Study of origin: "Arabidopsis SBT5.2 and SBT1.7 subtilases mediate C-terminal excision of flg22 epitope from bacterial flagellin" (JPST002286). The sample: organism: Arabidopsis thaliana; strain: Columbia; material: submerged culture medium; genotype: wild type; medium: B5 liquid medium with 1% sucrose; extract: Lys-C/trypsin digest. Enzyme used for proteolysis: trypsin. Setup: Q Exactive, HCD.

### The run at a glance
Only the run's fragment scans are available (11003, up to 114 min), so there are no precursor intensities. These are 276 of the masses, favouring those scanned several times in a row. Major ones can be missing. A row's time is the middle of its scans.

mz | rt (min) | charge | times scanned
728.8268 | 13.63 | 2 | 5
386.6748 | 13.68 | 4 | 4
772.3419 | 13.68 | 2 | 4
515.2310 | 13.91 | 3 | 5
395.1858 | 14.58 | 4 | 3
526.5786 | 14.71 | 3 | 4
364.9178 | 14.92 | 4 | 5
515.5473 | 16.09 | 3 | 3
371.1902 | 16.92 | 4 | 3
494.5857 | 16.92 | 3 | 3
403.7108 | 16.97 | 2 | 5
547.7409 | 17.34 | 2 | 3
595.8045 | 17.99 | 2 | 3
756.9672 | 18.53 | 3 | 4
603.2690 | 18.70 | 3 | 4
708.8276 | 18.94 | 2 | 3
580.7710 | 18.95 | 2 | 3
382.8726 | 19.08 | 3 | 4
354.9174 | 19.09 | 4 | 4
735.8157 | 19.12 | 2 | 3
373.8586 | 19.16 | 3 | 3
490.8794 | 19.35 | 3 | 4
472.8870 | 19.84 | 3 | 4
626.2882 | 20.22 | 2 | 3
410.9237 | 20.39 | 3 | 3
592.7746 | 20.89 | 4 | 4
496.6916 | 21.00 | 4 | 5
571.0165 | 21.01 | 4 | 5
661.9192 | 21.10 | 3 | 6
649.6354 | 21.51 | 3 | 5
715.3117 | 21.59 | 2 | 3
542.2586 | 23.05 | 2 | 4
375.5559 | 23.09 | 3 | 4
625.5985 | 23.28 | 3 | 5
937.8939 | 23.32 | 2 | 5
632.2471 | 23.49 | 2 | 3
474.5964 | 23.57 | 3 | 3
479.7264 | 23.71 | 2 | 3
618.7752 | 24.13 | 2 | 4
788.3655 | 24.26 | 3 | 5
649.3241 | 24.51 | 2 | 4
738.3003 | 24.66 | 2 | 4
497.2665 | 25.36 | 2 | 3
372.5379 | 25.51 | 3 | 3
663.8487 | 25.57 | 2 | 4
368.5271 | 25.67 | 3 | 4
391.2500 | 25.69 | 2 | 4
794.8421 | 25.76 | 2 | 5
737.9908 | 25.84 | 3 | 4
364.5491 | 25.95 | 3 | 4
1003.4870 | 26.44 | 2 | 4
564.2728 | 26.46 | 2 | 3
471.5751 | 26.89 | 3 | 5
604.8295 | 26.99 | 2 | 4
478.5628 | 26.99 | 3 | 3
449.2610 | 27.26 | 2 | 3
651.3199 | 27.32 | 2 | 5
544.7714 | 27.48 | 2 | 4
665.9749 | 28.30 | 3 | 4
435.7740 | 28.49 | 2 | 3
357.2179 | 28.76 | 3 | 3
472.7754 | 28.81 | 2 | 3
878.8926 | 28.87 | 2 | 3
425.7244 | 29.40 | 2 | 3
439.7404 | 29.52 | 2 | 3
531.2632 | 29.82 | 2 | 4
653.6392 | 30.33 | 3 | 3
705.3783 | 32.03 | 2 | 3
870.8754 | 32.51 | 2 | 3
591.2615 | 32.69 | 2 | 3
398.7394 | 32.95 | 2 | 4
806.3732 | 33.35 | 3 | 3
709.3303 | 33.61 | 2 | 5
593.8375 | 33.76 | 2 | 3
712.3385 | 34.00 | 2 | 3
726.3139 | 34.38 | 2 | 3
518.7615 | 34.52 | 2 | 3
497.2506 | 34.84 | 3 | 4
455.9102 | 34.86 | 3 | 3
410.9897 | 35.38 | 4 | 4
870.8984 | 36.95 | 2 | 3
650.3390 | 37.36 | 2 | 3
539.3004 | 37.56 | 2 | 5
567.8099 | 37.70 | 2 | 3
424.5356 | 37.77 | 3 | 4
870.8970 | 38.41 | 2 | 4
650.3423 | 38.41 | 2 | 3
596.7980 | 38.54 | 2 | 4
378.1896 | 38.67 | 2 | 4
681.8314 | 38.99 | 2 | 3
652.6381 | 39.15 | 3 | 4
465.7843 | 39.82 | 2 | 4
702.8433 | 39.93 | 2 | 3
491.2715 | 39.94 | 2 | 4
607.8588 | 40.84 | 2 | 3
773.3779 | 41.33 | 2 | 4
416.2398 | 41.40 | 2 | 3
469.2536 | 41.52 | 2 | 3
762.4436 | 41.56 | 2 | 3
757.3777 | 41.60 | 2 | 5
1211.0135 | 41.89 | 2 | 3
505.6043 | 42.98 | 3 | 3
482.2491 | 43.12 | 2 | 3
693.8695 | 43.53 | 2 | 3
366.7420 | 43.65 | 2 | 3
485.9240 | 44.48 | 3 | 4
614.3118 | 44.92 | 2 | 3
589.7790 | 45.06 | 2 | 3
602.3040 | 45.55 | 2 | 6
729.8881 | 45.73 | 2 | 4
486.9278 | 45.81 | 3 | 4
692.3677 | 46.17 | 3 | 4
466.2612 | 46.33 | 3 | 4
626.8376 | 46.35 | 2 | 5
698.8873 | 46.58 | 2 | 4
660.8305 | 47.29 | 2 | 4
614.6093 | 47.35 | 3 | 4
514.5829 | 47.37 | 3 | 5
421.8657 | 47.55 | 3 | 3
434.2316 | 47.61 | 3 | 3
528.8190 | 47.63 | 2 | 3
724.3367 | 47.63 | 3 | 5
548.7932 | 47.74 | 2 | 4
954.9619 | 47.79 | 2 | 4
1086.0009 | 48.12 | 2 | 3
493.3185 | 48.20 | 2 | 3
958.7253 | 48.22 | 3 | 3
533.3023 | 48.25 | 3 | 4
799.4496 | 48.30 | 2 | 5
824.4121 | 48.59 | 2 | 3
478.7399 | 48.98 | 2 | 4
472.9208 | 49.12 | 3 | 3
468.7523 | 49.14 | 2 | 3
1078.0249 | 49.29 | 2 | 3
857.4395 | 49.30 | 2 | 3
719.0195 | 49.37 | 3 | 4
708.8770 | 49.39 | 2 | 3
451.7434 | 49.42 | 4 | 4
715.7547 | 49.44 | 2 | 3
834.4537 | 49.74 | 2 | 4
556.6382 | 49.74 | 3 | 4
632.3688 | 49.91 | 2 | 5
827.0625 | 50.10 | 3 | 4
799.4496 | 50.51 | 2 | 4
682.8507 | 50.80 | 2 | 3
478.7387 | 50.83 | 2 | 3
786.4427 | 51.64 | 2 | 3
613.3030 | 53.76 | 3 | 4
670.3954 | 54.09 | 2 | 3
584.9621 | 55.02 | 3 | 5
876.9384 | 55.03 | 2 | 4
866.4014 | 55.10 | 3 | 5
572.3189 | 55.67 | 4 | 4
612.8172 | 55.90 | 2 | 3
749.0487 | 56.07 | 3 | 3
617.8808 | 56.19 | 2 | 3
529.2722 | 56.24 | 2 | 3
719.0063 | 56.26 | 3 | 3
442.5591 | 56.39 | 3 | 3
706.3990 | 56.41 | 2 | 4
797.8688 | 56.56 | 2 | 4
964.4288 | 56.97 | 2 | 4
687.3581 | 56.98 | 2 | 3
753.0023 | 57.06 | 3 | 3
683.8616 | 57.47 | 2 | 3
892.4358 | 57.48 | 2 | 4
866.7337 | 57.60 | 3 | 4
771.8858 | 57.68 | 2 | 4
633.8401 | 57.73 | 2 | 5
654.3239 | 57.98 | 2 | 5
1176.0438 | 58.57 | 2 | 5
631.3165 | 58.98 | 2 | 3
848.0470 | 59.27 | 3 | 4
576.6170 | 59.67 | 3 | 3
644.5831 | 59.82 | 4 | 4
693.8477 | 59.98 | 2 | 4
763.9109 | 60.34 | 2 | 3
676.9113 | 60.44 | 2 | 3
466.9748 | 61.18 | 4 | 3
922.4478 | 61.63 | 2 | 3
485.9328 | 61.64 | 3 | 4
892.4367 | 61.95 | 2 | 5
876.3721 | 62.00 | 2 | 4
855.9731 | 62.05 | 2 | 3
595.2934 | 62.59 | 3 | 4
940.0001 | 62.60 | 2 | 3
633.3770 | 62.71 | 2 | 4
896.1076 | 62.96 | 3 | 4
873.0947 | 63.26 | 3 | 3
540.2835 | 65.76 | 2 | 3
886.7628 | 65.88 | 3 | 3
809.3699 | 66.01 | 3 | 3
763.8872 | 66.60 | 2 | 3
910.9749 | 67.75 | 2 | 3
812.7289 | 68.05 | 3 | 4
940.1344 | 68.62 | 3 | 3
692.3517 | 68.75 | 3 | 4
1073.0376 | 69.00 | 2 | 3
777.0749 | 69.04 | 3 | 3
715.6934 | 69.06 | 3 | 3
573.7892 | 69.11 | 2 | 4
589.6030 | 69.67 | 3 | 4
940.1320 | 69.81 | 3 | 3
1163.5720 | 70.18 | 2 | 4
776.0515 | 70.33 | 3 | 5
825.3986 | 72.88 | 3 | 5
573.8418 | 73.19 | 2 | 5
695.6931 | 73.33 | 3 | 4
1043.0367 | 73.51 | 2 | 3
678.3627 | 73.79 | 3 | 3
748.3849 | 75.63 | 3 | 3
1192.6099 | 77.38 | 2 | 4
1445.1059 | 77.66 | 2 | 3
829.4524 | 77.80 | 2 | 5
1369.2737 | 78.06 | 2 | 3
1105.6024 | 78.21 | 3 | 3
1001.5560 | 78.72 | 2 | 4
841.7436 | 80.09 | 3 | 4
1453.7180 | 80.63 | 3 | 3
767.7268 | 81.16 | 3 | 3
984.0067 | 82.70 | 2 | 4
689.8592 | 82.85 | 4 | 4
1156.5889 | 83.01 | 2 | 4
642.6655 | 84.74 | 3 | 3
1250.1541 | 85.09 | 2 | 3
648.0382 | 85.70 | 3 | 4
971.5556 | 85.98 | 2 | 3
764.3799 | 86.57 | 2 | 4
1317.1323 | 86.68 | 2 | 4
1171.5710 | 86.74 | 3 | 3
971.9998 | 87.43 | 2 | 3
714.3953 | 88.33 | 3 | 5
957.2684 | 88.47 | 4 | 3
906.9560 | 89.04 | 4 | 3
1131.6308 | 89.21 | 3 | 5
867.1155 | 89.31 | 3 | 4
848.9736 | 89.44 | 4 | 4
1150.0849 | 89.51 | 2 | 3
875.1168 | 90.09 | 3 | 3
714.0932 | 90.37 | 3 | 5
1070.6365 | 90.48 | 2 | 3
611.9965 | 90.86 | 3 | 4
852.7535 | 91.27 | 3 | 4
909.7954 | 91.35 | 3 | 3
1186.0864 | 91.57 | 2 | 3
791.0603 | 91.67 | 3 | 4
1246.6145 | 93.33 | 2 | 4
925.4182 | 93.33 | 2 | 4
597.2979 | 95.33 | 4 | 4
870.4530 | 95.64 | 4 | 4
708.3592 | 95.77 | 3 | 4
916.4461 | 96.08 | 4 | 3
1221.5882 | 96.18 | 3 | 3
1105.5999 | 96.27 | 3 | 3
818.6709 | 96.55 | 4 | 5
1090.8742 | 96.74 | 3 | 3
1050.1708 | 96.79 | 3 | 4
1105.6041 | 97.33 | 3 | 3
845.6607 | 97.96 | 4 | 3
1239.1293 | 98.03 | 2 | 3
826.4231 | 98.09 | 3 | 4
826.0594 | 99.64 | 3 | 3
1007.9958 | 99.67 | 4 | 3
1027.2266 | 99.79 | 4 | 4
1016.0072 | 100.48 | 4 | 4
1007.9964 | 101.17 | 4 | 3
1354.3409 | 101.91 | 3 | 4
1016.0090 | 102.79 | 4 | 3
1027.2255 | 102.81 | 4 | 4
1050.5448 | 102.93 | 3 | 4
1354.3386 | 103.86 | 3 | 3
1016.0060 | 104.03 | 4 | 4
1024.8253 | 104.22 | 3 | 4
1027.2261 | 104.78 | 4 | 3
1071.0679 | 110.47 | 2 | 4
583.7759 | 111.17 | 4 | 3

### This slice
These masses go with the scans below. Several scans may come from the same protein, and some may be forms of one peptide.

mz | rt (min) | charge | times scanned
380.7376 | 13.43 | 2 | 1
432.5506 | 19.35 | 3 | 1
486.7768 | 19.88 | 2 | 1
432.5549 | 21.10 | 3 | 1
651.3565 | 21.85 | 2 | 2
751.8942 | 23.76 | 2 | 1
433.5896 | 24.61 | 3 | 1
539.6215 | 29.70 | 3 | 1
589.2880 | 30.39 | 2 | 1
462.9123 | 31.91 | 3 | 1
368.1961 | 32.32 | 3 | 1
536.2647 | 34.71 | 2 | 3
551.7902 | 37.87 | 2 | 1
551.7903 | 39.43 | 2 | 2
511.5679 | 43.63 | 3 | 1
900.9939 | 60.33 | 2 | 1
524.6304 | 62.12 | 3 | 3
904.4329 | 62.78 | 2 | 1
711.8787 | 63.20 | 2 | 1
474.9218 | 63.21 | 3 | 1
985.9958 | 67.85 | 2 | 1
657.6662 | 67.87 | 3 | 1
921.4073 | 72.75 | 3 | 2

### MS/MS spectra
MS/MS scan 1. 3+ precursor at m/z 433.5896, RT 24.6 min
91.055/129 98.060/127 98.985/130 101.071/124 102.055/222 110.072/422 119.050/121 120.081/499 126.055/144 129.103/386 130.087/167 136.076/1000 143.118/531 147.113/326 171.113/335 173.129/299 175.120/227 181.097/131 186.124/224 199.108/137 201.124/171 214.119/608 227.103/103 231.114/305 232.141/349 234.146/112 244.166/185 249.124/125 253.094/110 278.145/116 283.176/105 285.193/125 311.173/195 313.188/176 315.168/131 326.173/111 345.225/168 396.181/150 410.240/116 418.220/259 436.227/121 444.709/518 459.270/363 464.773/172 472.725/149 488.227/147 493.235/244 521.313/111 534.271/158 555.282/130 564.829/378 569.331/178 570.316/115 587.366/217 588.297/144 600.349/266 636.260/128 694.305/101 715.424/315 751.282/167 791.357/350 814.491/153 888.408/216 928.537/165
Candidate peptides:
#1 VASLNVQKNLGR, very strong, 99%
Protein: Flagellin (fliC, Q884Y7, Pseudomonas syringae)
Annotation: 143.118: a2, 564.829: y10^2, 459.270: y4, 232.141: y2, 171.113: b2, 715.424: y6, 600.349: y11^2, 175.120: y1, 587.366: y5, 464.773: y8^2, 345.225: y3, 928.537: y8, 814.491: y7, 315.168: internal SLN, 101.071: Q immonium, 521.313: y9^2

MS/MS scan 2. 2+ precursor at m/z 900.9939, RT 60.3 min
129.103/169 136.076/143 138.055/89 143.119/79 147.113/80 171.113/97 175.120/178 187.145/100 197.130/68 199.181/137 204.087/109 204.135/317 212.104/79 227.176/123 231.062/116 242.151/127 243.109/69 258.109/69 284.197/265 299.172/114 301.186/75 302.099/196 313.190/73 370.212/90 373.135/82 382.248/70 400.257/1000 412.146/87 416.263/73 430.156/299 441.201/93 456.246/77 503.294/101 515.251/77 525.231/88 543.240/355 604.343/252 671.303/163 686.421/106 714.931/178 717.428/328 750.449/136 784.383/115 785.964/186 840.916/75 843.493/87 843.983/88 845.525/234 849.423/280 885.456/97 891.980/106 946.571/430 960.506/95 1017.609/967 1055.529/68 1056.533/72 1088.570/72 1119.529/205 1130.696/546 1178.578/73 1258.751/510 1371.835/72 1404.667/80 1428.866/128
Candidate peptides:
#1 DDAAGLQIATKITSQIR, very strong, 99%
Protein: Flagellin (fliC, Q884Y7, Pseudomonas syringae)
Annotation: 1017.609: y9, 1130.696: y10, 1258.751: y11, 946.571: y8, 543.240: b6, 717.428: y6, 430.156: b5, 604.343: y5, 845.525: y7, 302.099: b3, 785.964: y15^2, 714.931: y13^2, 175.120: y1, 671.303: b7, 750.449: y14^2, 1428.866: y13, 242.151: internal LQ, 231.062: b2, 784.383: b8, 299.172: internal GLQ, 891.980: precursor-18^2, 686.421: y12^2, 503.294: y4, 171.113: internal GL, 370.212: internal AGLQ, 525.231: b6-18, 412.146: b5-18, 843.493: y16^2, 373.135: b4, 143.119: internal GL-28, 515.251: a6, 301.186: internal ATK, 313.190: internal QIA, 416.263: y3, 1371.835: y12, 258.109: internal DAA

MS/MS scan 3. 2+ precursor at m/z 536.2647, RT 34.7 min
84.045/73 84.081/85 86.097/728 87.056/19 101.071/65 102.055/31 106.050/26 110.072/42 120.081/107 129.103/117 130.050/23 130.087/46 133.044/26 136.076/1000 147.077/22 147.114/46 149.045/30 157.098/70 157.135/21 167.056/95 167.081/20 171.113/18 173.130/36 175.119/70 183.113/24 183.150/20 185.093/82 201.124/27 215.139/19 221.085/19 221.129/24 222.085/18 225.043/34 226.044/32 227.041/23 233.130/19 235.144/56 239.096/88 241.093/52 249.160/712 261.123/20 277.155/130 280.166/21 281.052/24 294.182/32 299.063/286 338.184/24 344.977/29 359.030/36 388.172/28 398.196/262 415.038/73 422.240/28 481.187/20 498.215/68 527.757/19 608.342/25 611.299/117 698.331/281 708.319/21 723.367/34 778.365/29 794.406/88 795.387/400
Candidate peptides:
#1 IYPSLC[+57.0215]YR, strong, 90%
Protein: Defensin-like protein 194 (ATTI3, O22867, Arabidopsis thaliana)
Annotation: 136.076: Y immonium, 86.097: L/I immonium, 249.160: a2, 795.387: y6, 698.331: y5, 398.196: y6^2, 277.155: b2, 611.299: y4, 185.093: internal PS, 157.098: internal PS-28, 175.119: y1, 498.215: y3, 173.130: internal SL-28, 778.365: y6-17, 201.124: internal SL, 133.044: C(cam) immonium, 338.184: y2, 183.113: internal SL-18, 261.123: internal YP, 167.081: internal PS-18, 481.187: y3-17, 233.130: internal YP-28, 527.757: precursor-17^2

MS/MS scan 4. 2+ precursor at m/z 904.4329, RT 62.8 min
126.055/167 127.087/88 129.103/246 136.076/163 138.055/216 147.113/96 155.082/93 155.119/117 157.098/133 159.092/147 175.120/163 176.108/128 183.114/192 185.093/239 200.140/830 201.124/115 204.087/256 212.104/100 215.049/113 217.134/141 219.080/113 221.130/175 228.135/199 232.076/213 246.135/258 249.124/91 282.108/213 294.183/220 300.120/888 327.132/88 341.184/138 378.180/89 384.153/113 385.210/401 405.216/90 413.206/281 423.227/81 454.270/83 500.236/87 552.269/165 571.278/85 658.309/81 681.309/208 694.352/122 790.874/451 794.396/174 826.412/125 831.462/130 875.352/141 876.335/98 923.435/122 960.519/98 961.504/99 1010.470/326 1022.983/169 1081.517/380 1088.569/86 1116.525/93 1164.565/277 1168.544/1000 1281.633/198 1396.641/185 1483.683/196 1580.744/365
Candidate peptides:
#1 NLPSDISASEIEEEFK, very strong, 99%
Protein: Uncharacterized protein (AN1_LOCUS24596, A0A5S9YAR6, Arabidopsis thaliana)
Annotation: 1168.544: y10, 300.120: internal PSD, 200.140: a2, 790.874: y14^2, 1081.517: y9, 1580.744: y14, 1010.470: y8, 413.206: internal LPSD, 129.103: y1-18, 185.093: internal PS, 294.183: y2, 282.108: internal PSD-18, 681.309: y5, 228.135: b2, 1281.633: y11, 1483.683: y13, 183.114: internal IS-18, 1396.641: y12, 794.396: y6, 552.269: y4, 157.098: internal PS-28, 923.435: y7, 201.124: internal IS, 147.113: y1, 405.216: y3-18, 500.236: internal PSDIS, 571.278: internal PSDISA, 423.227: y3

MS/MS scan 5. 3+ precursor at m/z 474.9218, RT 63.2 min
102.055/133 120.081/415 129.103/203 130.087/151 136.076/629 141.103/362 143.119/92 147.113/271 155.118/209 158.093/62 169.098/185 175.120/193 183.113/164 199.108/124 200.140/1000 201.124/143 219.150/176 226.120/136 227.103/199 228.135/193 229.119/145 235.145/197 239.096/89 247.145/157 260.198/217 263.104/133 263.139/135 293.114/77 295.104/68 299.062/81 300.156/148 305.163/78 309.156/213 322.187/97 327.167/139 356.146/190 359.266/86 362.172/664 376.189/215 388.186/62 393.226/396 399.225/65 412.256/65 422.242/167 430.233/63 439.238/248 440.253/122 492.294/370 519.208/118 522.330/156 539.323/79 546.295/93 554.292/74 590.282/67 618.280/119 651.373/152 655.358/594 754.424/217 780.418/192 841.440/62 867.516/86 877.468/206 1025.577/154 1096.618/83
Candidate peptides:
#1 VFDLAPEEYVLK, very strong, 99%
Protein: Aspartic proteinase A1 (APA1, O65390, Arabidopsis thaliana) (or a close relative)
Annotation: 362.172: b3, 136.076: Y immonium, 120.081: F immonium, 147.113: y1, 439.238: y7^2, 260.198: y2, 376.189: internal FDL, 877.468: y7, 129.103: y1-18, 780.418: y6, 356.146: internal PEE, 219.150: a2, 247.145: b2, 522.330: y4, 651.373: y5, 130.087: y1-17, 300.156: internal DLA, 102.055: E immonium, 618.280: internal PEEYV, 519.208: internal PEEY, 546.295: b5, 359.266: y3, 430.233: y7-18^2
Likely co-fragmented peptide: NIPAGTLVYVAFR/3 at m/z 474.27, with 175.120: y1, 228.135: b2, 322.187: y2, 393.226: y3, 492.294: y4, 554.292: b6, 655.358: y5, 754.424: y6, 867.516: y7, 1025.577: y9, 1096.618: y10

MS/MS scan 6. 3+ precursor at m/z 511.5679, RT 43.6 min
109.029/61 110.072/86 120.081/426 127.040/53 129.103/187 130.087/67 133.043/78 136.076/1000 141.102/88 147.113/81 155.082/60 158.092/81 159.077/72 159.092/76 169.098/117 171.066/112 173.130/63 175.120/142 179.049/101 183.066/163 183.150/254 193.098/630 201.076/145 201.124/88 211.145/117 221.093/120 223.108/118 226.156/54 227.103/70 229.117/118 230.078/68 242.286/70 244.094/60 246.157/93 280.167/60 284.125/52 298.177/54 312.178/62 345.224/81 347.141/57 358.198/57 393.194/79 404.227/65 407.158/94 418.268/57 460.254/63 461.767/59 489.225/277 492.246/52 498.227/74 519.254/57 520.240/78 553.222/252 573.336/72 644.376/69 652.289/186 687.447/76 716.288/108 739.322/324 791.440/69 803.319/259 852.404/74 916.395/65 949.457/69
Candidate peptides:
#1 GYIDAPLSYC[+57.0215]M[+15.9949]AR, very strong, 99%
Protein: Defensin-like protein 194 (ATTI3, O22867, Arabidopsis thaliana)
Annotation: 136.076: Y immonium, 193.098: a2, 739.322: y6-64, 489.225: y4-64, 803.319: y6, 553.222: y4, 652.289: y5-64, 175.120: y1, 221.093: b2, 716.288: y5, 246.157: y2, 158.092: y1-17, 393.194: y3, 133.043: C(cam) immonium, 520.240: b5, 852.404: y7-64, 498.227: y8-18^2, 949.457: y8-64, 916.395: y7, 280.167: internal PLS-18, 298.177: internal PLS, 284.125: internal DAP, 492.246: a5

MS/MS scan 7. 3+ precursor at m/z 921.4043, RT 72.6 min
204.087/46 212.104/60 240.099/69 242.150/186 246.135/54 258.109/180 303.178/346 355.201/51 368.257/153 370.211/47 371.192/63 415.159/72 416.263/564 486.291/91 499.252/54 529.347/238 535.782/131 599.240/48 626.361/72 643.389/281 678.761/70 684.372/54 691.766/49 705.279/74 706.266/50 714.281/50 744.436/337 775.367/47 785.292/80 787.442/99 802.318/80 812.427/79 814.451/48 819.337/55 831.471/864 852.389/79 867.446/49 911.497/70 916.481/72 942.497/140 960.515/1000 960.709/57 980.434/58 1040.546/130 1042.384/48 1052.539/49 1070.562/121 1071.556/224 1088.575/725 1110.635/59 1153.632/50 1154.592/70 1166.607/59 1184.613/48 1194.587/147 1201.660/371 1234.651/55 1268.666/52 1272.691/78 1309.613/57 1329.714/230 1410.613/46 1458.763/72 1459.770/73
Candidate peptides: no peptide assigned

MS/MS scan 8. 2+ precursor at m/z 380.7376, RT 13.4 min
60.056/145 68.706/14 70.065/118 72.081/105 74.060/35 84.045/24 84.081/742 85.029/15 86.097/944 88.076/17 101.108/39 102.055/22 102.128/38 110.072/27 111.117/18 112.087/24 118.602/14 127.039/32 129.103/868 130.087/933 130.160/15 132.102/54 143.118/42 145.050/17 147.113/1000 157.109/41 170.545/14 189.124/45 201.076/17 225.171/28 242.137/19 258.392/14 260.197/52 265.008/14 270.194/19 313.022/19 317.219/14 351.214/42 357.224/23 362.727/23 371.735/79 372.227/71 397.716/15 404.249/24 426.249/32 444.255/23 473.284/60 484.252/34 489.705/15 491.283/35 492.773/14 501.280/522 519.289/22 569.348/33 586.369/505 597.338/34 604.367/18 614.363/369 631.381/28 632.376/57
Candidate peptides:
#1 RLSSGLK, very strong, 99%
Protein: Flagellin (fliC, Q884Y7, Pseudomonas syringae)
Annotation: 147.113: y1, 86.097: L/I immonium, 130.087: y1-17, 129.103: y1-18, 84.081: K-17 immonium, 501.280: b5, 586.369: a6, 614.363: b6, 371.735: precursor-18^2, 372.227: precursor-17^2, 473.284: a5, 260.197: y2, 101.108: K immonium, 491.283: y5, 597.338: b6-17, 484.252: b5-17, 426.249: b4-18, 112.087: R-17 immonium, 404.249: y4, 444.255: b4, 357.224: b3, 270.194: b2, 242.137: b5-18^2, 604.367: y6, 317.219: y3

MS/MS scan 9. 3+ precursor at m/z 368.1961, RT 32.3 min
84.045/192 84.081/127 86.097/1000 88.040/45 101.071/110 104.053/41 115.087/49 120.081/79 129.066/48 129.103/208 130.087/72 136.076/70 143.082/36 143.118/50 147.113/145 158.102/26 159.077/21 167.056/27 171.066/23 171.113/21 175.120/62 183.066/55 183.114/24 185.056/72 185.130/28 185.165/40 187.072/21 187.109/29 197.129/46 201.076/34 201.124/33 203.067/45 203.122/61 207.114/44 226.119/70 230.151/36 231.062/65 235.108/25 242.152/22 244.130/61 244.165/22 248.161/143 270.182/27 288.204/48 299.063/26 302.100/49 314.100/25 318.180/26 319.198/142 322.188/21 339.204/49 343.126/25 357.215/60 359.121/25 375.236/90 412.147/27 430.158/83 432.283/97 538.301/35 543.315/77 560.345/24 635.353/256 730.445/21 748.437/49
Against scan 2, this peptide measures about 698.41 Da lighter. Recurring here: scan 2's b2, b3 and b5. Shifted by that mass: scan 2's y7 to 147.113 (y1 here), y8 to 248.161 (y2 here), y9 to 319.198 (y3 here), y10 to 432.283 (y4 here), y11 to 560.345 (y5 here).
Candidate peptides:
#1 DDAAGLQIATK, very strong, 99%
Protein: Flagellin (fliC, Q884Y7, Pseudomonas syringae)
Annotation: 86.097: L/I immonium, 129.103: y1-18, 84.045: Q-17 immonium, 147.113: y1, 248.161: y2, 319.198: y3, 84.081: K-17 immonium, 101.071: Q immonium, 432.283: y4, 430.158: b5, 543.315: y5-17, 130.087: y1-17, 231.062: b2, 357.215: y7-17^2, 143.118: internal GL-28, 115.087: internal AA-28, 302.100: b3, 129.066: internal AG, 203.067: a2, 88.040: a1, 143.082: internal AA, 230.151: y2-18, 185.130: internal IA, 412.147: b5-18, 560.345: y5, 242.152: internal LQ, 159.077: internal DA-28, 730.445: y7, 187.072: internal DA, 171.113: internal GL
Likely co-fragmented peptide: IDKLPYSIR/3 at m/z 368.88, with 175.120: y1, 288.204: y2, 375.236: y3, 538.301: y4, 635.353: y5, 748.437: y6

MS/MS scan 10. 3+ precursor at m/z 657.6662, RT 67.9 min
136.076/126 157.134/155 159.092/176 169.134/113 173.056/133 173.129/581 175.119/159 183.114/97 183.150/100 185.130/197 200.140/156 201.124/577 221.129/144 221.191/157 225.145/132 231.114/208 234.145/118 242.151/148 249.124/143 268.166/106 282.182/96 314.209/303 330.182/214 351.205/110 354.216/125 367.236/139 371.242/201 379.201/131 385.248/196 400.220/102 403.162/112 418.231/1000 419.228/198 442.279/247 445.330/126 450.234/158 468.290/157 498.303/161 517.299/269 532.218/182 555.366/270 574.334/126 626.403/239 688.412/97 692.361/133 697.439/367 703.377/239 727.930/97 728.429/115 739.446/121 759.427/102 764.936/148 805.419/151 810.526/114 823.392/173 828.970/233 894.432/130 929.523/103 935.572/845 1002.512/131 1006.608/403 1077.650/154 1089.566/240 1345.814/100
Candidate peptides:
#1 FTVVFDTGSSNLWVPSSK, strong, 90%
Protein: Aspartic proteinase A1 (APA1, O65390, Arabidopsis thaliana)
Annotation: 418.231: y4, 517.299: y5, 703.377: y6, 330.182: b3-18, 231.114: b2-18, 159.092: W immonium, 221.129: a2, 249.124: b2, 234.145: y2, 400.220: y4-18
Likely co-fragmented peptide: SLLALQGPLAAPVLQHLTK/3 at m/z 657.40, with 201.124: b2, 314.209: b3, 385.248: b4, 498.303: y4, 739.446: y6, 935.572: y8, 1006.608: y9, 1077.650: y10

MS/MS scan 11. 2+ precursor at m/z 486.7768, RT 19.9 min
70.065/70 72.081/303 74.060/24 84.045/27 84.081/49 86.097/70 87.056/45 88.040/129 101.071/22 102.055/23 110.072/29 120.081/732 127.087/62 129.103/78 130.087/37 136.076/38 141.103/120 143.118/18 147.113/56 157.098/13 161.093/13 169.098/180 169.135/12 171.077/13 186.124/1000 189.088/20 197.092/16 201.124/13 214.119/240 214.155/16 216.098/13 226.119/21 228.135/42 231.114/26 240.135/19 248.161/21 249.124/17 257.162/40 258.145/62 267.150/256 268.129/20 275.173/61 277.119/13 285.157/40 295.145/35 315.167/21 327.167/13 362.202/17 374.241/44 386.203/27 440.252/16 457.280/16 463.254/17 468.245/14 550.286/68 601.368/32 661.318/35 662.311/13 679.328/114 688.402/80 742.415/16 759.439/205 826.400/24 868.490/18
Candidate peptides:
#1 NVASLNVQK, very strong, 99%
Protein: Flagellin (fliC, Q884Y7, Pseudomonas syringae)
Annotation: 186.124: a2, 72.081: V immonium, 214.119: b2, 759.439: y7, 688.402: y6, 129.103: y1-18, 86.097: L/I immonium, 258.145: y2-17, 275.173: y2, 147.113: y1, 84.081: K-17 immonium, 87.056: a1, 374.241: y3, 228.135: internal LN, 285.157: b3, 257.162: a3, 130.087: y1-17, 601.368: y5, 84.045: Q-17 immonium, 386.203: internal ASLN, 101.071: Q immonium, 315.167: internal SLN, 268.129: b3-17, 742.415: y7-17, 197.092: b2-17, 468.245: b5-17, 201.124: internal SL

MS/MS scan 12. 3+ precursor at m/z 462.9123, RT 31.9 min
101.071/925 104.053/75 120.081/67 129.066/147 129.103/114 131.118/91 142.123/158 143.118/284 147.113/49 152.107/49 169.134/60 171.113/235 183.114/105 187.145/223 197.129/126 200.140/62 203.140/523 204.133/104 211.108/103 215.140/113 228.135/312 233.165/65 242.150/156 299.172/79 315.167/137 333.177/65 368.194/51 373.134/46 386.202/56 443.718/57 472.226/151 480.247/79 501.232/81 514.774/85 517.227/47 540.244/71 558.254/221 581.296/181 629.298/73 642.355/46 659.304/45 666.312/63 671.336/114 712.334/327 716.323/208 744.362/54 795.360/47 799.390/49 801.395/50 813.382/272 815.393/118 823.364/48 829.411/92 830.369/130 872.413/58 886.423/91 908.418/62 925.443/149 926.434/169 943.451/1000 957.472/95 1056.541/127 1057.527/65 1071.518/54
Candidate peptides:
#1 INSAKDDAAGLQIA, very strong, 99%
Protein: Flagellin (fliC, Q884Y7, Pseudomonas syringae)
Annotation: 943.451: b10, 101.071: Q immonium, 203.140: y2, 228.135: b2, 926.434: b10-17, 242.150: internal AGL, 472.226: b10^2, 925.443: b10-18, 315.167: b3, 1056.541: b11, 815.393: b8, 211.108: b2-17, 886.423: b9, 299.172: internal GLQ, 200.140: a2, 443.718: b9^2, 386.202: b4, 744.362: b7, 368.194: b4-18, 373.134: internal DDAA

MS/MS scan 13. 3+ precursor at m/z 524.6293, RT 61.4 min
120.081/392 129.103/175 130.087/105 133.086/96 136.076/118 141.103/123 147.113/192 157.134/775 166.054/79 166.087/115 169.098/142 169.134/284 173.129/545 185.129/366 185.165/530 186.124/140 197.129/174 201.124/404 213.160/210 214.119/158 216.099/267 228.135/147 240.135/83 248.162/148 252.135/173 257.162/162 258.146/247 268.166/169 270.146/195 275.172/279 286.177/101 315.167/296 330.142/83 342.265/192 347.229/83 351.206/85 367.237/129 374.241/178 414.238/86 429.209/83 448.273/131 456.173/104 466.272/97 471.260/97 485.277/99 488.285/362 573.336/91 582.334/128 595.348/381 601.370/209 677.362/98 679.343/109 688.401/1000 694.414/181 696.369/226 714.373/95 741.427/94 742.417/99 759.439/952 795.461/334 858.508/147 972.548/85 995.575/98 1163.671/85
Against scan 11, the neutral mass is about 599.33 Da heavier. Shared peaks include that scan's y1, y2, y3, y5, y6 and y7.
Candidate peptides:
#1 ALTVNTNVASLNVQK, very strong, 99%
Protein: Flagellin (fliC, Q884Y7, Pseudomonas syringae)
Annotation: 688.401: y6, 759.439: y7, 157.134: a2, 173.129: internal TV-28, 201.124: internal TV, 185.129: b2, 488.285: y4, 315.167: internal TVN, 275.172: y2, 216.099: internal NT, 258.146: y2-17, 696.369: b7-18, 601.370: y5, 147.113: y1, 374.241: y3, 129.103: y1-18, 268.166: b3-18, 257.162: y2-18, 214.119: internal VN, 228.135: internal LN, 858.508: y8, 186.124: internal VN-28, 367.237: b4-18, 130.087: y1-17, 286.177: b3, 742.417: y7-17, 471.260: y4-17, 741.427: y7-18, 414.238: internal SLNV, 972.548: y9, 330.142: internal NTN, 429.209: internal VNTN
Likely co-fragmented peptide: LVPVPATVTVFTVTK/3 at m/z 524.65, with 213.160: b2, 248.162: y2, 347.229: y3, 595.348: y5, 694.414: y6, 795.461: y7, 995.575: y9, 1163.671: y11

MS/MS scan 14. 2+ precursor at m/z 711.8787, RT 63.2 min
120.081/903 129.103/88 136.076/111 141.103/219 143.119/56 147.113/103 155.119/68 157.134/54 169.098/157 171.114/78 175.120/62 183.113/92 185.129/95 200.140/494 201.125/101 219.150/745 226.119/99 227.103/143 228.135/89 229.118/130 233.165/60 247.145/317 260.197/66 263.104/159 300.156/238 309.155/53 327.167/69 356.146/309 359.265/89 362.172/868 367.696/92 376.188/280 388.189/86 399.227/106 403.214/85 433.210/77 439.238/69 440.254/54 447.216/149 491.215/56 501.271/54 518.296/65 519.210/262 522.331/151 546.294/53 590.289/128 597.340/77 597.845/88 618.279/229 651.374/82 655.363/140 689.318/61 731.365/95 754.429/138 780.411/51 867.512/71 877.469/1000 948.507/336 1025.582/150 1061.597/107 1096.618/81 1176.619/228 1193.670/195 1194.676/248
Same neutral mass as scan 5, in a different charge state and at about the same time. Shared peaks include that scan's y1, y2, y3, y4, y5, y6, y7 and y7^2.
Candidate peptides:
#1 VFDLAPEEYVLK, very strong, 99%
Protein: Aspartic proteinase A1 (APA1, O65390, Arabidopsis thaliana) (or a close relative)
Annotation: 877.469: y7, 120.081: F immonium, 362.172: b3, 219.150: a2, 948.507: y8, 247.145: b2, 356.146: internal PEE, 376.188: internal FDL, 519.210: internal PEEY, 300.156: internal DLA, 618.279: internal PEEYV, 1176.619: y10, 141.103: internal AP-28, 263.104: internal FD, 169.098: internal AP, 522.331: y4, 227.103: internal PE, 229.118: internal DL, 136.076: Y immonium, 1061.597: y9, 147.113: y1, 201.125: internal DL-28, 185.129: internal LA, 731.365: internal PEEYVL, 359.265: y3, 129.103: y1-18, 651.374: y5, 439.238: y7^2, 260.197: y2, 518.296: a5, 157.134: internal LA-28, 546.294: b5, 780.411: y6
Likely co-fragmented peptide: NIPAGTLVYVAFR/2 at m/z 710.90, with 175.120: y1, 228.135: b2, 655.363: y5, 754.429: y6, 867.512: y7, 1025.582: y9, 1096.618: y10, 1193.670: y11

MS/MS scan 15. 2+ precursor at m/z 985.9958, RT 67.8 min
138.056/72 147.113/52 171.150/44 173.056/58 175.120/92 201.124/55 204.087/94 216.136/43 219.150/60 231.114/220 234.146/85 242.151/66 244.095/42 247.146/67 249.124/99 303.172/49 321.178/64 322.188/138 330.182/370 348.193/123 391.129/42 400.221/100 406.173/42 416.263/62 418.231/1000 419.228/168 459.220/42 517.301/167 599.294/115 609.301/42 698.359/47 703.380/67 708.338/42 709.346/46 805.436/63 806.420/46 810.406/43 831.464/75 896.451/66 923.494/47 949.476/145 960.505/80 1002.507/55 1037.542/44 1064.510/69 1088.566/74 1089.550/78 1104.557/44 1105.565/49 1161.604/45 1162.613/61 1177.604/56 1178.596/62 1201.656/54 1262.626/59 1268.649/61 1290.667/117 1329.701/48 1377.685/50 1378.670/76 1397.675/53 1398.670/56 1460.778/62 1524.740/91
Same neutral mass as scan 10, at another charge and at about the same time. The peaks in common include scan 10's b2, y2, y4, y5 and y6.
Candidate peptides:
#1 FTVVFDTGSSNLWVPSSK, very strong, 99%
Protein: Aspartic proteinase A1 (APA1, O65390, Arabidopsis thaliana)
Annotation: 418.231: y4, 330.182: b3-18, 231.114: b2-18, 517.301: y5, 348.193: b3, 400.221: y4-18, 249.124: b2, 1524.740: y14, 234.146: y2, 247.146: internal VF, 703.380: y6, 321.178: y3, 1162.613: y11+i, 219.150: internal VF-28, 201.124: internal TV, 147.113: y1, 1161.604: y11, 810.406: b7, 216.136: y2-18

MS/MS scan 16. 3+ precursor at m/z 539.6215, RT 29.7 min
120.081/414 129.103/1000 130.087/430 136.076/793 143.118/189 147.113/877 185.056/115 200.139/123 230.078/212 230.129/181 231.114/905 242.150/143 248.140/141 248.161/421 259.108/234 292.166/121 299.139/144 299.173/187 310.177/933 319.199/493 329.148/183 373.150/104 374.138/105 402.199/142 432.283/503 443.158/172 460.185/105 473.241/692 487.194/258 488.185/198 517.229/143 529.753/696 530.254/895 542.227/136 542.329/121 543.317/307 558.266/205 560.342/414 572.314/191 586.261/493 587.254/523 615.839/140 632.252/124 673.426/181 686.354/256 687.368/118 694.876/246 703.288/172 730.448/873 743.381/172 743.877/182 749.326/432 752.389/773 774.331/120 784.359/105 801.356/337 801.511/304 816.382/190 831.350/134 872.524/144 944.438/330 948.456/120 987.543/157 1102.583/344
Against scan 9, the neutral mass is about 514.28 Da heavier. Shared peaks include that scan's y1, y2, y3, y4, y5 and y7. Moved by the same mass: scan 9's b3 to 816.382 (b8 here), b5 to 944.438 (b10 here).
Candidate peptides:
#1 IN[+0.9840]SAKDDAAGLQIATK, very strong, 99%
Protein: Flagellin (fliC, Q884Y7, Pseudomonas syringae)
Annotation: 129.103: y1-18, 147.113: y1, 730.448: y7, 752.389: y15^2, 432.283: y4, 319.199: y3, 130.087: y1-17, 248.161: y2, 560.342: y5, 1102.583: y11, 944.438: b10, 543.317: y5-17, 694.876: y14^2, 816.382: b8, 299.173: internal GLQ, 743.877: y15-17^2, 673.426: y6, 743.381: y15-18^2, 987.543: y10, 872.524: y9, 242.150: internal AGL, 402.199: internal N[+0.9840]SAK, 615.839: y12^2, 542.329: y5-18

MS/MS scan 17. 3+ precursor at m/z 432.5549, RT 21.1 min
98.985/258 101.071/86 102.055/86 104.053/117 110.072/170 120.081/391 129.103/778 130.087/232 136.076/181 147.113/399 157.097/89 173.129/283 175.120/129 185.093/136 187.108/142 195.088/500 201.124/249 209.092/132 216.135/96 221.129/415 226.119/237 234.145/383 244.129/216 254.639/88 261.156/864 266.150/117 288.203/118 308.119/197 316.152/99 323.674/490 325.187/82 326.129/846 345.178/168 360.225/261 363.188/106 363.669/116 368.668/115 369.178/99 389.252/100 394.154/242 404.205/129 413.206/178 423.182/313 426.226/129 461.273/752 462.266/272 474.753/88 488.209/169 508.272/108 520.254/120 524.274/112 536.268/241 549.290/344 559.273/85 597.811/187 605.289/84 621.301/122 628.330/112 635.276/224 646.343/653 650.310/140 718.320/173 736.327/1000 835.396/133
Candidate peptides:
#1 TFRTDDVTVNK, strong, 90%
Protein: Germin-like protein subfamily T member 2 (At1g18980, Q9LMC9, Arabidopsis thaliana)
Annotation: 736.327: b6, 261.156: y2, 129.103: y1-18, 461.273: y4, 221.129: a2, 147.113: y1, 120.081: F immonium, 360.225: y3, 130.087: y1-17, 244.129: y2-17, 597.811: y10^2, 718.320: b6-18, 488.209: internal RTDD, 835.396: b7, 621.301: b5, 520.254: internal FRTD, 368.668: b6^2, 524.274: y9^2, 316.152: internal DVT
Likely co-fragmented peptide: GHMPLNPSVESK/3 at m/z 432.55, with 195.088: b2, 234.145: y2, 326.129: b3, 363.188: y3, 423.182: b4, 536.268: b5, 549.290: y5, 646.343: y6, 650.310: b6

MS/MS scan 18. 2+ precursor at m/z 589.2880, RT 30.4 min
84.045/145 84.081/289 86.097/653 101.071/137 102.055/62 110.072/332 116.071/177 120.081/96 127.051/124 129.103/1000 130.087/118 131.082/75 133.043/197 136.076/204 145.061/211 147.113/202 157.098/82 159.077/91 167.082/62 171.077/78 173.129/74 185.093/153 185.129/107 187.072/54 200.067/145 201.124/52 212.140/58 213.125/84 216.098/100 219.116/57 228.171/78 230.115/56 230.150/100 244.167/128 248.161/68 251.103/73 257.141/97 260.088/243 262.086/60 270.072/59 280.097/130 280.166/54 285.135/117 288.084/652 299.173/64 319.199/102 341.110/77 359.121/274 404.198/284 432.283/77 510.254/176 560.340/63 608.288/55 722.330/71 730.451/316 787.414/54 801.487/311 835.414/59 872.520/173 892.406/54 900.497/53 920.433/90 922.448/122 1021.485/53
Candidate peptides:
#1 ASPSINGFPC[+57.0215]K, very strong, 99%
Protein: Germin-like protein subfamily T member 2 (At1g18980, Q9LMC9, Arabidopsis thaliana)
Annotation: 129.103: y1-18, 86.097: L/I immonium, 84.081: K-17 immonium, 404.198: y3, 147.113: y1, 133.043: C(cam) immonium, 510.254: y9^2, 922.448: y8, 130.087: y1-17, 120.081: F immonium, 159.077: b2, 131.082: a2, 722.330: y6, 835.414: y7, 608.288: y5

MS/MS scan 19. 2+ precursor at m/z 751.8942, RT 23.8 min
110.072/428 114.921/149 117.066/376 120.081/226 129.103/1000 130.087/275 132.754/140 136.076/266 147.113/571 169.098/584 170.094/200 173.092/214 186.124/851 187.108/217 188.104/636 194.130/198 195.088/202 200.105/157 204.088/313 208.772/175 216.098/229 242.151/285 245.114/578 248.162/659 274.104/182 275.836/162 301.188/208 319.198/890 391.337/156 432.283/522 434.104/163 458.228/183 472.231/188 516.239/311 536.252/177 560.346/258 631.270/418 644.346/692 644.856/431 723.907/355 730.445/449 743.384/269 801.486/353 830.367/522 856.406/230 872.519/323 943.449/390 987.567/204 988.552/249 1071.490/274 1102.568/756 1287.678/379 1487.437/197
Relative to scan 9, the neutral mass is about 400.21 Da heavier. Shared peaks include scan 9's y1, y2, y3, y4, y5 and y7. Moved by the same mass: that scan's b2 to 631.270 (b6 here), b5 to 830.367 (b9 here).
Candidate peptides:
#1 NSAKDDAAGLQIATK, very strong, 99%
Protein: Flagellin (fliC, Q884Y7, Pseudomonas syringae)
Annotation: 129.103: y1-18, 319.198: y3, 1102.568: y11, 248.162: y2, 147.113: y1, 432.283: y4, 830.367: b9, 730.445: y7, 631.270: b6, 943.449: b10, 801.486: y8, 872.519: y9, 516.239: b5, 242.151: internal LQ, 130.087: y1-17, 1071.490: b11, 743.384: precursor-17^2, 560.346: y5, 173.092: internal AT, 301.188: y3-18, 472.231: b10^2, 536.252: b11^2, 200.105: internal AAG

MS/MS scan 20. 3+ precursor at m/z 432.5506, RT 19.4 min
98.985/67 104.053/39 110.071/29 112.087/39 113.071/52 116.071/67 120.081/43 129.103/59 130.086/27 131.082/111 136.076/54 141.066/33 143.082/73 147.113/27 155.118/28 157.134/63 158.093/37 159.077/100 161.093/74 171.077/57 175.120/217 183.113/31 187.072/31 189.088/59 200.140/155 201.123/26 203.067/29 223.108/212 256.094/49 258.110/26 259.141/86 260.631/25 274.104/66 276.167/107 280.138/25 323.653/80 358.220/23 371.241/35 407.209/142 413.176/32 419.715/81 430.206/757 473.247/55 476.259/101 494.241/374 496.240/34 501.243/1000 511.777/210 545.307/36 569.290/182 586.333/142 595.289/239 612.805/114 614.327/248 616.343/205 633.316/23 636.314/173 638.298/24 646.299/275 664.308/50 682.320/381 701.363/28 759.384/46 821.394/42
Candidate peptides:
#1 RASDALSTSMTR, very strong, 99%
Protein: Flagellin (fliC, Q884Y7, Pseudomonas syringae)
Annotation: 501.243: b5, 430.206: b4, 682.320: y6, 494.241: y4, 614.327: b6, 595.289: y5, 175.120: y1, 407.209: y3, 586.333: a6, 131.082: internal AS-28, 276.167: y2, 159.077: internal AS, 259.141: y2-17, 161.093: internal ST-28, 274.104: internal ASD, 189.088: internal ST, 171.077: internal ST-18, 473.247: a5, 664.308: y6-18, 256.094: internal ASD-18, 112.087: R-17 immonium, 104.053: M immonium, 158.093: b3^2, 141.066: internal AS-18, 413.176: b4-17, 187.072: internal DA, 183.113: internal LS-18, 203.067: internal SD, 701.363: b7, 201.123: internal LS

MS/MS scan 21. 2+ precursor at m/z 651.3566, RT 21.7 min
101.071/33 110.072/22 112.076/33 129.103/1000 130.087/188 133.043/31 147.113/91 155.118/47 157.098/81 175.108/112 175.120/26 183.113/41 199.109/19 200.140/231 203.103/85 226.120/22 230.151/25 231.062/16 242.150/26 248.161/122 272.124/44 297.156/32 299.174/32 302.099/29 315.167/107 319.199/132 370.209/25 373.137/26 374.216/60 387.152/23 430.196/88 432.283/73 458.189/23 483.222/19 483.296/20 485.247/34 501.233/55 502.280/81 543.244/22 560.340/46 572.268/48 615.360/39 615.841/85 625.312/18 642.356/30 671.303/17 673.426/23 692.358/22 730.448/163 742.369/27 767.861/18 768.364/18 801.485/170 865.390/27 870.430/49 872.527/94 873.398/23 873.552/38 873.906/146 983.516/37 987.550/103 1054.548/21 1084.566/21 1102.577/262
Relative to scan 9, the neutral mass is about 199.13 Da heavier. The peaks in common include that scan's y1, y2, y3, y4, y5 and y7. Shifted by that mass: scan 9's b2 to 430.196 (b4 here), b3 to 501.233 (b5 here).
Candidate peptides:
#1 AKDDAAGLQIATK, very strong, 99%
Protein: Flagellin (fliC, Q884Y7, Pseudomonas syringae)
Annotation: 129.103: y1-18, 1102.577: y11, 200.140: b2, 130.087: y1-17, 801.485: y8, 730.448: y7, 319.199: y3, 248.161: y2, 315.167: b3, 987.550: y10, 872.527: y9, 147.113: y1, 430.196: b4, 615.841: y12^2, 432.283: y4, 501.233: b5, 870.430: b9, 572.268: b6, 560.340: y5, 183.113: b2-17, 983.516: b10, 101.071: Q immonium, 297.156: b3-18, 299.174: internal GLQ, 642.356: precursor-18^2, 302.099: internal DDA, 742.369: b8, 242.150: internal LQ, 373.137: internal DDAA, 230.151: y2-18, 370.209: internal AGLQ, 673.426: y6, 1054.548: b11, 1084.566: y11-18, 483.222: b5-18, 231.062: internal DD

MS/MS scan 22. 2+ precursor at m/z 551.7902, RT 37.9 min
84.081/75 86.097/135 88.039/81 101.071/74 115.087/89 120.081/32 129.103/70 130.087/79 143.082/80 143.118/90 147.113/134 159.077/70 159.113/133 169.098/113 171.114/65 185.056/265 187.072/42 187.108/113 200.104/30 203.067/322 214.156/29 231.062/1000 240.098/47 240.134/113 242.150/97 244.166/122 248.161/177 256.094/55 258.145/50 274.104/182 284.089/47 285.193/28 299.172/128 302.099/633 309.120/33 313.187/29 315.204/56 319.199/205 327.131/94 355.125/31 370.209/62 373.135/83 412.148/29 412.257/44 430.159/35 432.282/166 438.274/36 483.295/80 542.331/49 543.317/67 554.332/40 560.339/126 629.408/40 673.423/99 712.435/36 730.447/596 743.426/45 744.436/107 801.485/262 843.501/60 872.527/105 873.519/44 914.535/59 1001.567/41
Same neutral mass as scan 9, in a different charge state, but 6 min later. Recurring here: scan 9's b3, b5, y1, y2, y3, y4, y5 and y7.
Candidate peptides:
#1 DDAAGLQIATK, very strong, 99%
Protein: Flagellin (fliC, Q884Y7, Pseudomonas syringae)
Annotation: 231.062: b2, 302.099: b3, 730.447: y7, 203.067: a2, 801.485: y8, 319.199: y3, 274.104: a3, 248.161: y2, 432.282: y4, 86.097: L/I immonium, 147.113: y1, 299.172: internal GLQ, 560.339: y5, 872.527: y9, 673.423: y6, 242.150: internal LQ, 143.118: internal GL-28, 115.087: internal AA-28, 373.135: b4, 88.039: a1, 143.082: internal AA, 130.087: y1-17, 84.081: K-17 immonium, 101.071: Q immonium, 129.103: y1-18, 159.077: internal DA-28, 543.317: y5-17, 171.114: internal GL, 370.209: internal AGLQ, 542.331: y5-18, 284.089: b3-18, 412.257: internal GLQI, 187.072: internal DA, 712.435: y7-18, 430.159: b5, 355.125: b4-18, 200.104: internal AAG, 313.187: internal QIA, 412.148: b5-18, 214.156: internal LQ-28

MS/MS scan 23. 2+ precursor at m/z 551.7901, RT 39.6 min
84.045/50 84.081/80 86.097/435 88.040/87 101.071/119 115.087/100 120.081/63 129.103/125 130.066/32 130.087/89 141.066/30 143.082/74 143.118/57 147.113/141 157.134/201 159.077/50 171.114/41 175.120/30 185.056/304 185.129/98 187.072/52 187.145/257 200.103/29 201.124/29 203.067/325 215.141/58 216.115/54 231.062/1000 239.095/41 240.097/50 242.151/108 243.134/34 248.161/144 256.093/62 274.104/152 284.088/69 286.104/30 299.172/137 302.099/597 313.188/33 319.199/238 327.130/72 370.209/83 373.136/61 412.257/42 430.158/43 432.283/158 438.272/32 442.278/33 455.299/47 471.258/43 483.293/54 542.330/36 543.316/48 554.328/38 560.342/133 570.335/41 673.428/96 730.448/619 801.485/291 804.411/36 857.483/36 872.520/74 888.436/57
The same precursor as scan 22, but 2 min later. Recurring here: that scan's y2, y3, y4, y5, y6, y7, y8 and y9.
Candidate peptides:
#1 DDAAGLQIATK, very strong, 99%
Protein: Flagellin (fliC, Q884Y7, Pseudomonas syringae)
Annotation: 231.062: b2, 730.448: y7, 302.099: b3, 86.097: L/I immonium, 203.067: a2, 801.485: y8, 319.199: y3, 157.134: internal IA-28, 432.283: y4, 274.104: a3, 248.161: y2, 147.113: y1, 299.172: internal GLQ, 560.342: y5, 129.103: y1-18, 101.071: Q immonium, 242.151: internal LQ, 115.087: internal AA-28, 185.129: internal IA, 673.428: y6, 130.087: y1-17, 88.040: a1, 370.209: internal AGLQ, 84.081: K-17 immonium, 143.082: internal AA, 872.520: y9, 284.088: b3-18, 373.136: b4, 143.118: internal GL-28, 187.072: internal DA, 84.045: Q-17 immonium, 159.077: internal DA-28, 543.316: y5-17, 430.158: b5, 412.257: internal GLQI, 171.114: internal GL, 542.330: y5-18, 313.188: internal QIA, 200.103: internal AAG

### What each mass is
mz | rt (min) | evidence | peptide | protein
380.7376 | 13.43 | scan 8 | RLSSGLK | fliC
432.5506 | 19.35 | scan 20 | RASDALSTSMTR | fliC
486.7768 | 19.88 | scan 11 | NVASLNVQK | fliC
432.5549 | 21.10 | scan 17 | TFRTDDVTVNK | At1g18980
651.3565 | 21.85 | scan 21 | AKDDAAGLQIATK | fliC
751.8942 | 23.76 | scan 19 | NSAKDDAAGLQIATK | fliC
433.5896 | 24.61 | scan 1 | VASLNVQKNLGR | fliC
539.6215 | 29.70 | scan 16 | IN[+0.9840]SAKDDAAGLQIATK | fliC
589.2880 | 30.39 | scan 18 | ASPSINGFPC[+57.0215]K | At1g18980
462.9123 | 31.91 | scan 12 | INSAKDDAAGLQIA | fliC
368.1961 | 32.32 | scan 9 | DDAAGLQIATK | fliC
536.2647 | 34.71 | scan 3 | IYPSLC[+57.0215]YR | ATTI3
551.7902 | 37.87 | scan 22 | DDAAGLQIATK | fliC
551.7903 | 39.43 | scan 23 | DDAAGLQIATK | fliC
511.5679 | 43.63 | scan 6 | GYIDAPLSYC[+57.0215]M[+15.9949]AR | ATTI3
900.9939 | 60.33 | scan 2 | DDAAGLQIATKITSQIR | fliC
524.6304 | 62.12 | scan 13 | ALTVNTNVASLNVQK | fliC
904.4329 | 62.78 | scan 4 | NLPSDISASEIEEEFK | Uncharacterized protein (A0A5S9YAR6)
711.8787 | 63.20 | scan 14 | VFDLAPEEYVLK | APA1 (or a close relative)
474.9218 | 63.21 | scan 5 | VFDLAPEEYVLK | APA1 (or a close relative)
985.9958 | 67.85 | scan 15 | FTVVFDTGSSNLWVPSSK | APA1
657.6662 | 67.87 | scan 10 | FTVVFDTGSSNLWVPSSK | APA1
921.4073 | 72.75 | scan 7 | no label | -

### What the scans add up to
- Scans 1, 2, 8, 9, 11, 12, 13, 16, 19, 20, 21, 22 and 23: 11 peptides of Flagellin (fliC, Q884Y7, Pseudomonas syringae). These scans cover residues 2-59 of its 282 residues.
- Scans 3 and 6: 2 peptides of Defensin-like protein 194 (ATTI3, O22867, Arabidopsis thaliana). These scans cover residues 35-55 of its 83 residues.
- Scans 5, 10, 14 and 15: 2 peptides of Aspartic proteinase A1 (APA1, O65390, Arabidopsis thaliana). These scans cover residues 95-112 and 442-453 of its 506 residues. 1 of the peptides could also come from a close relative.
- Scans 17 and 18: 2 peptides of Germin-like protein subfamily T member 2 (At1g18980, Q9LMC9, Arabidopsis thaliana). These scans cover residues 43-53 and 203-213 of its 220 residues.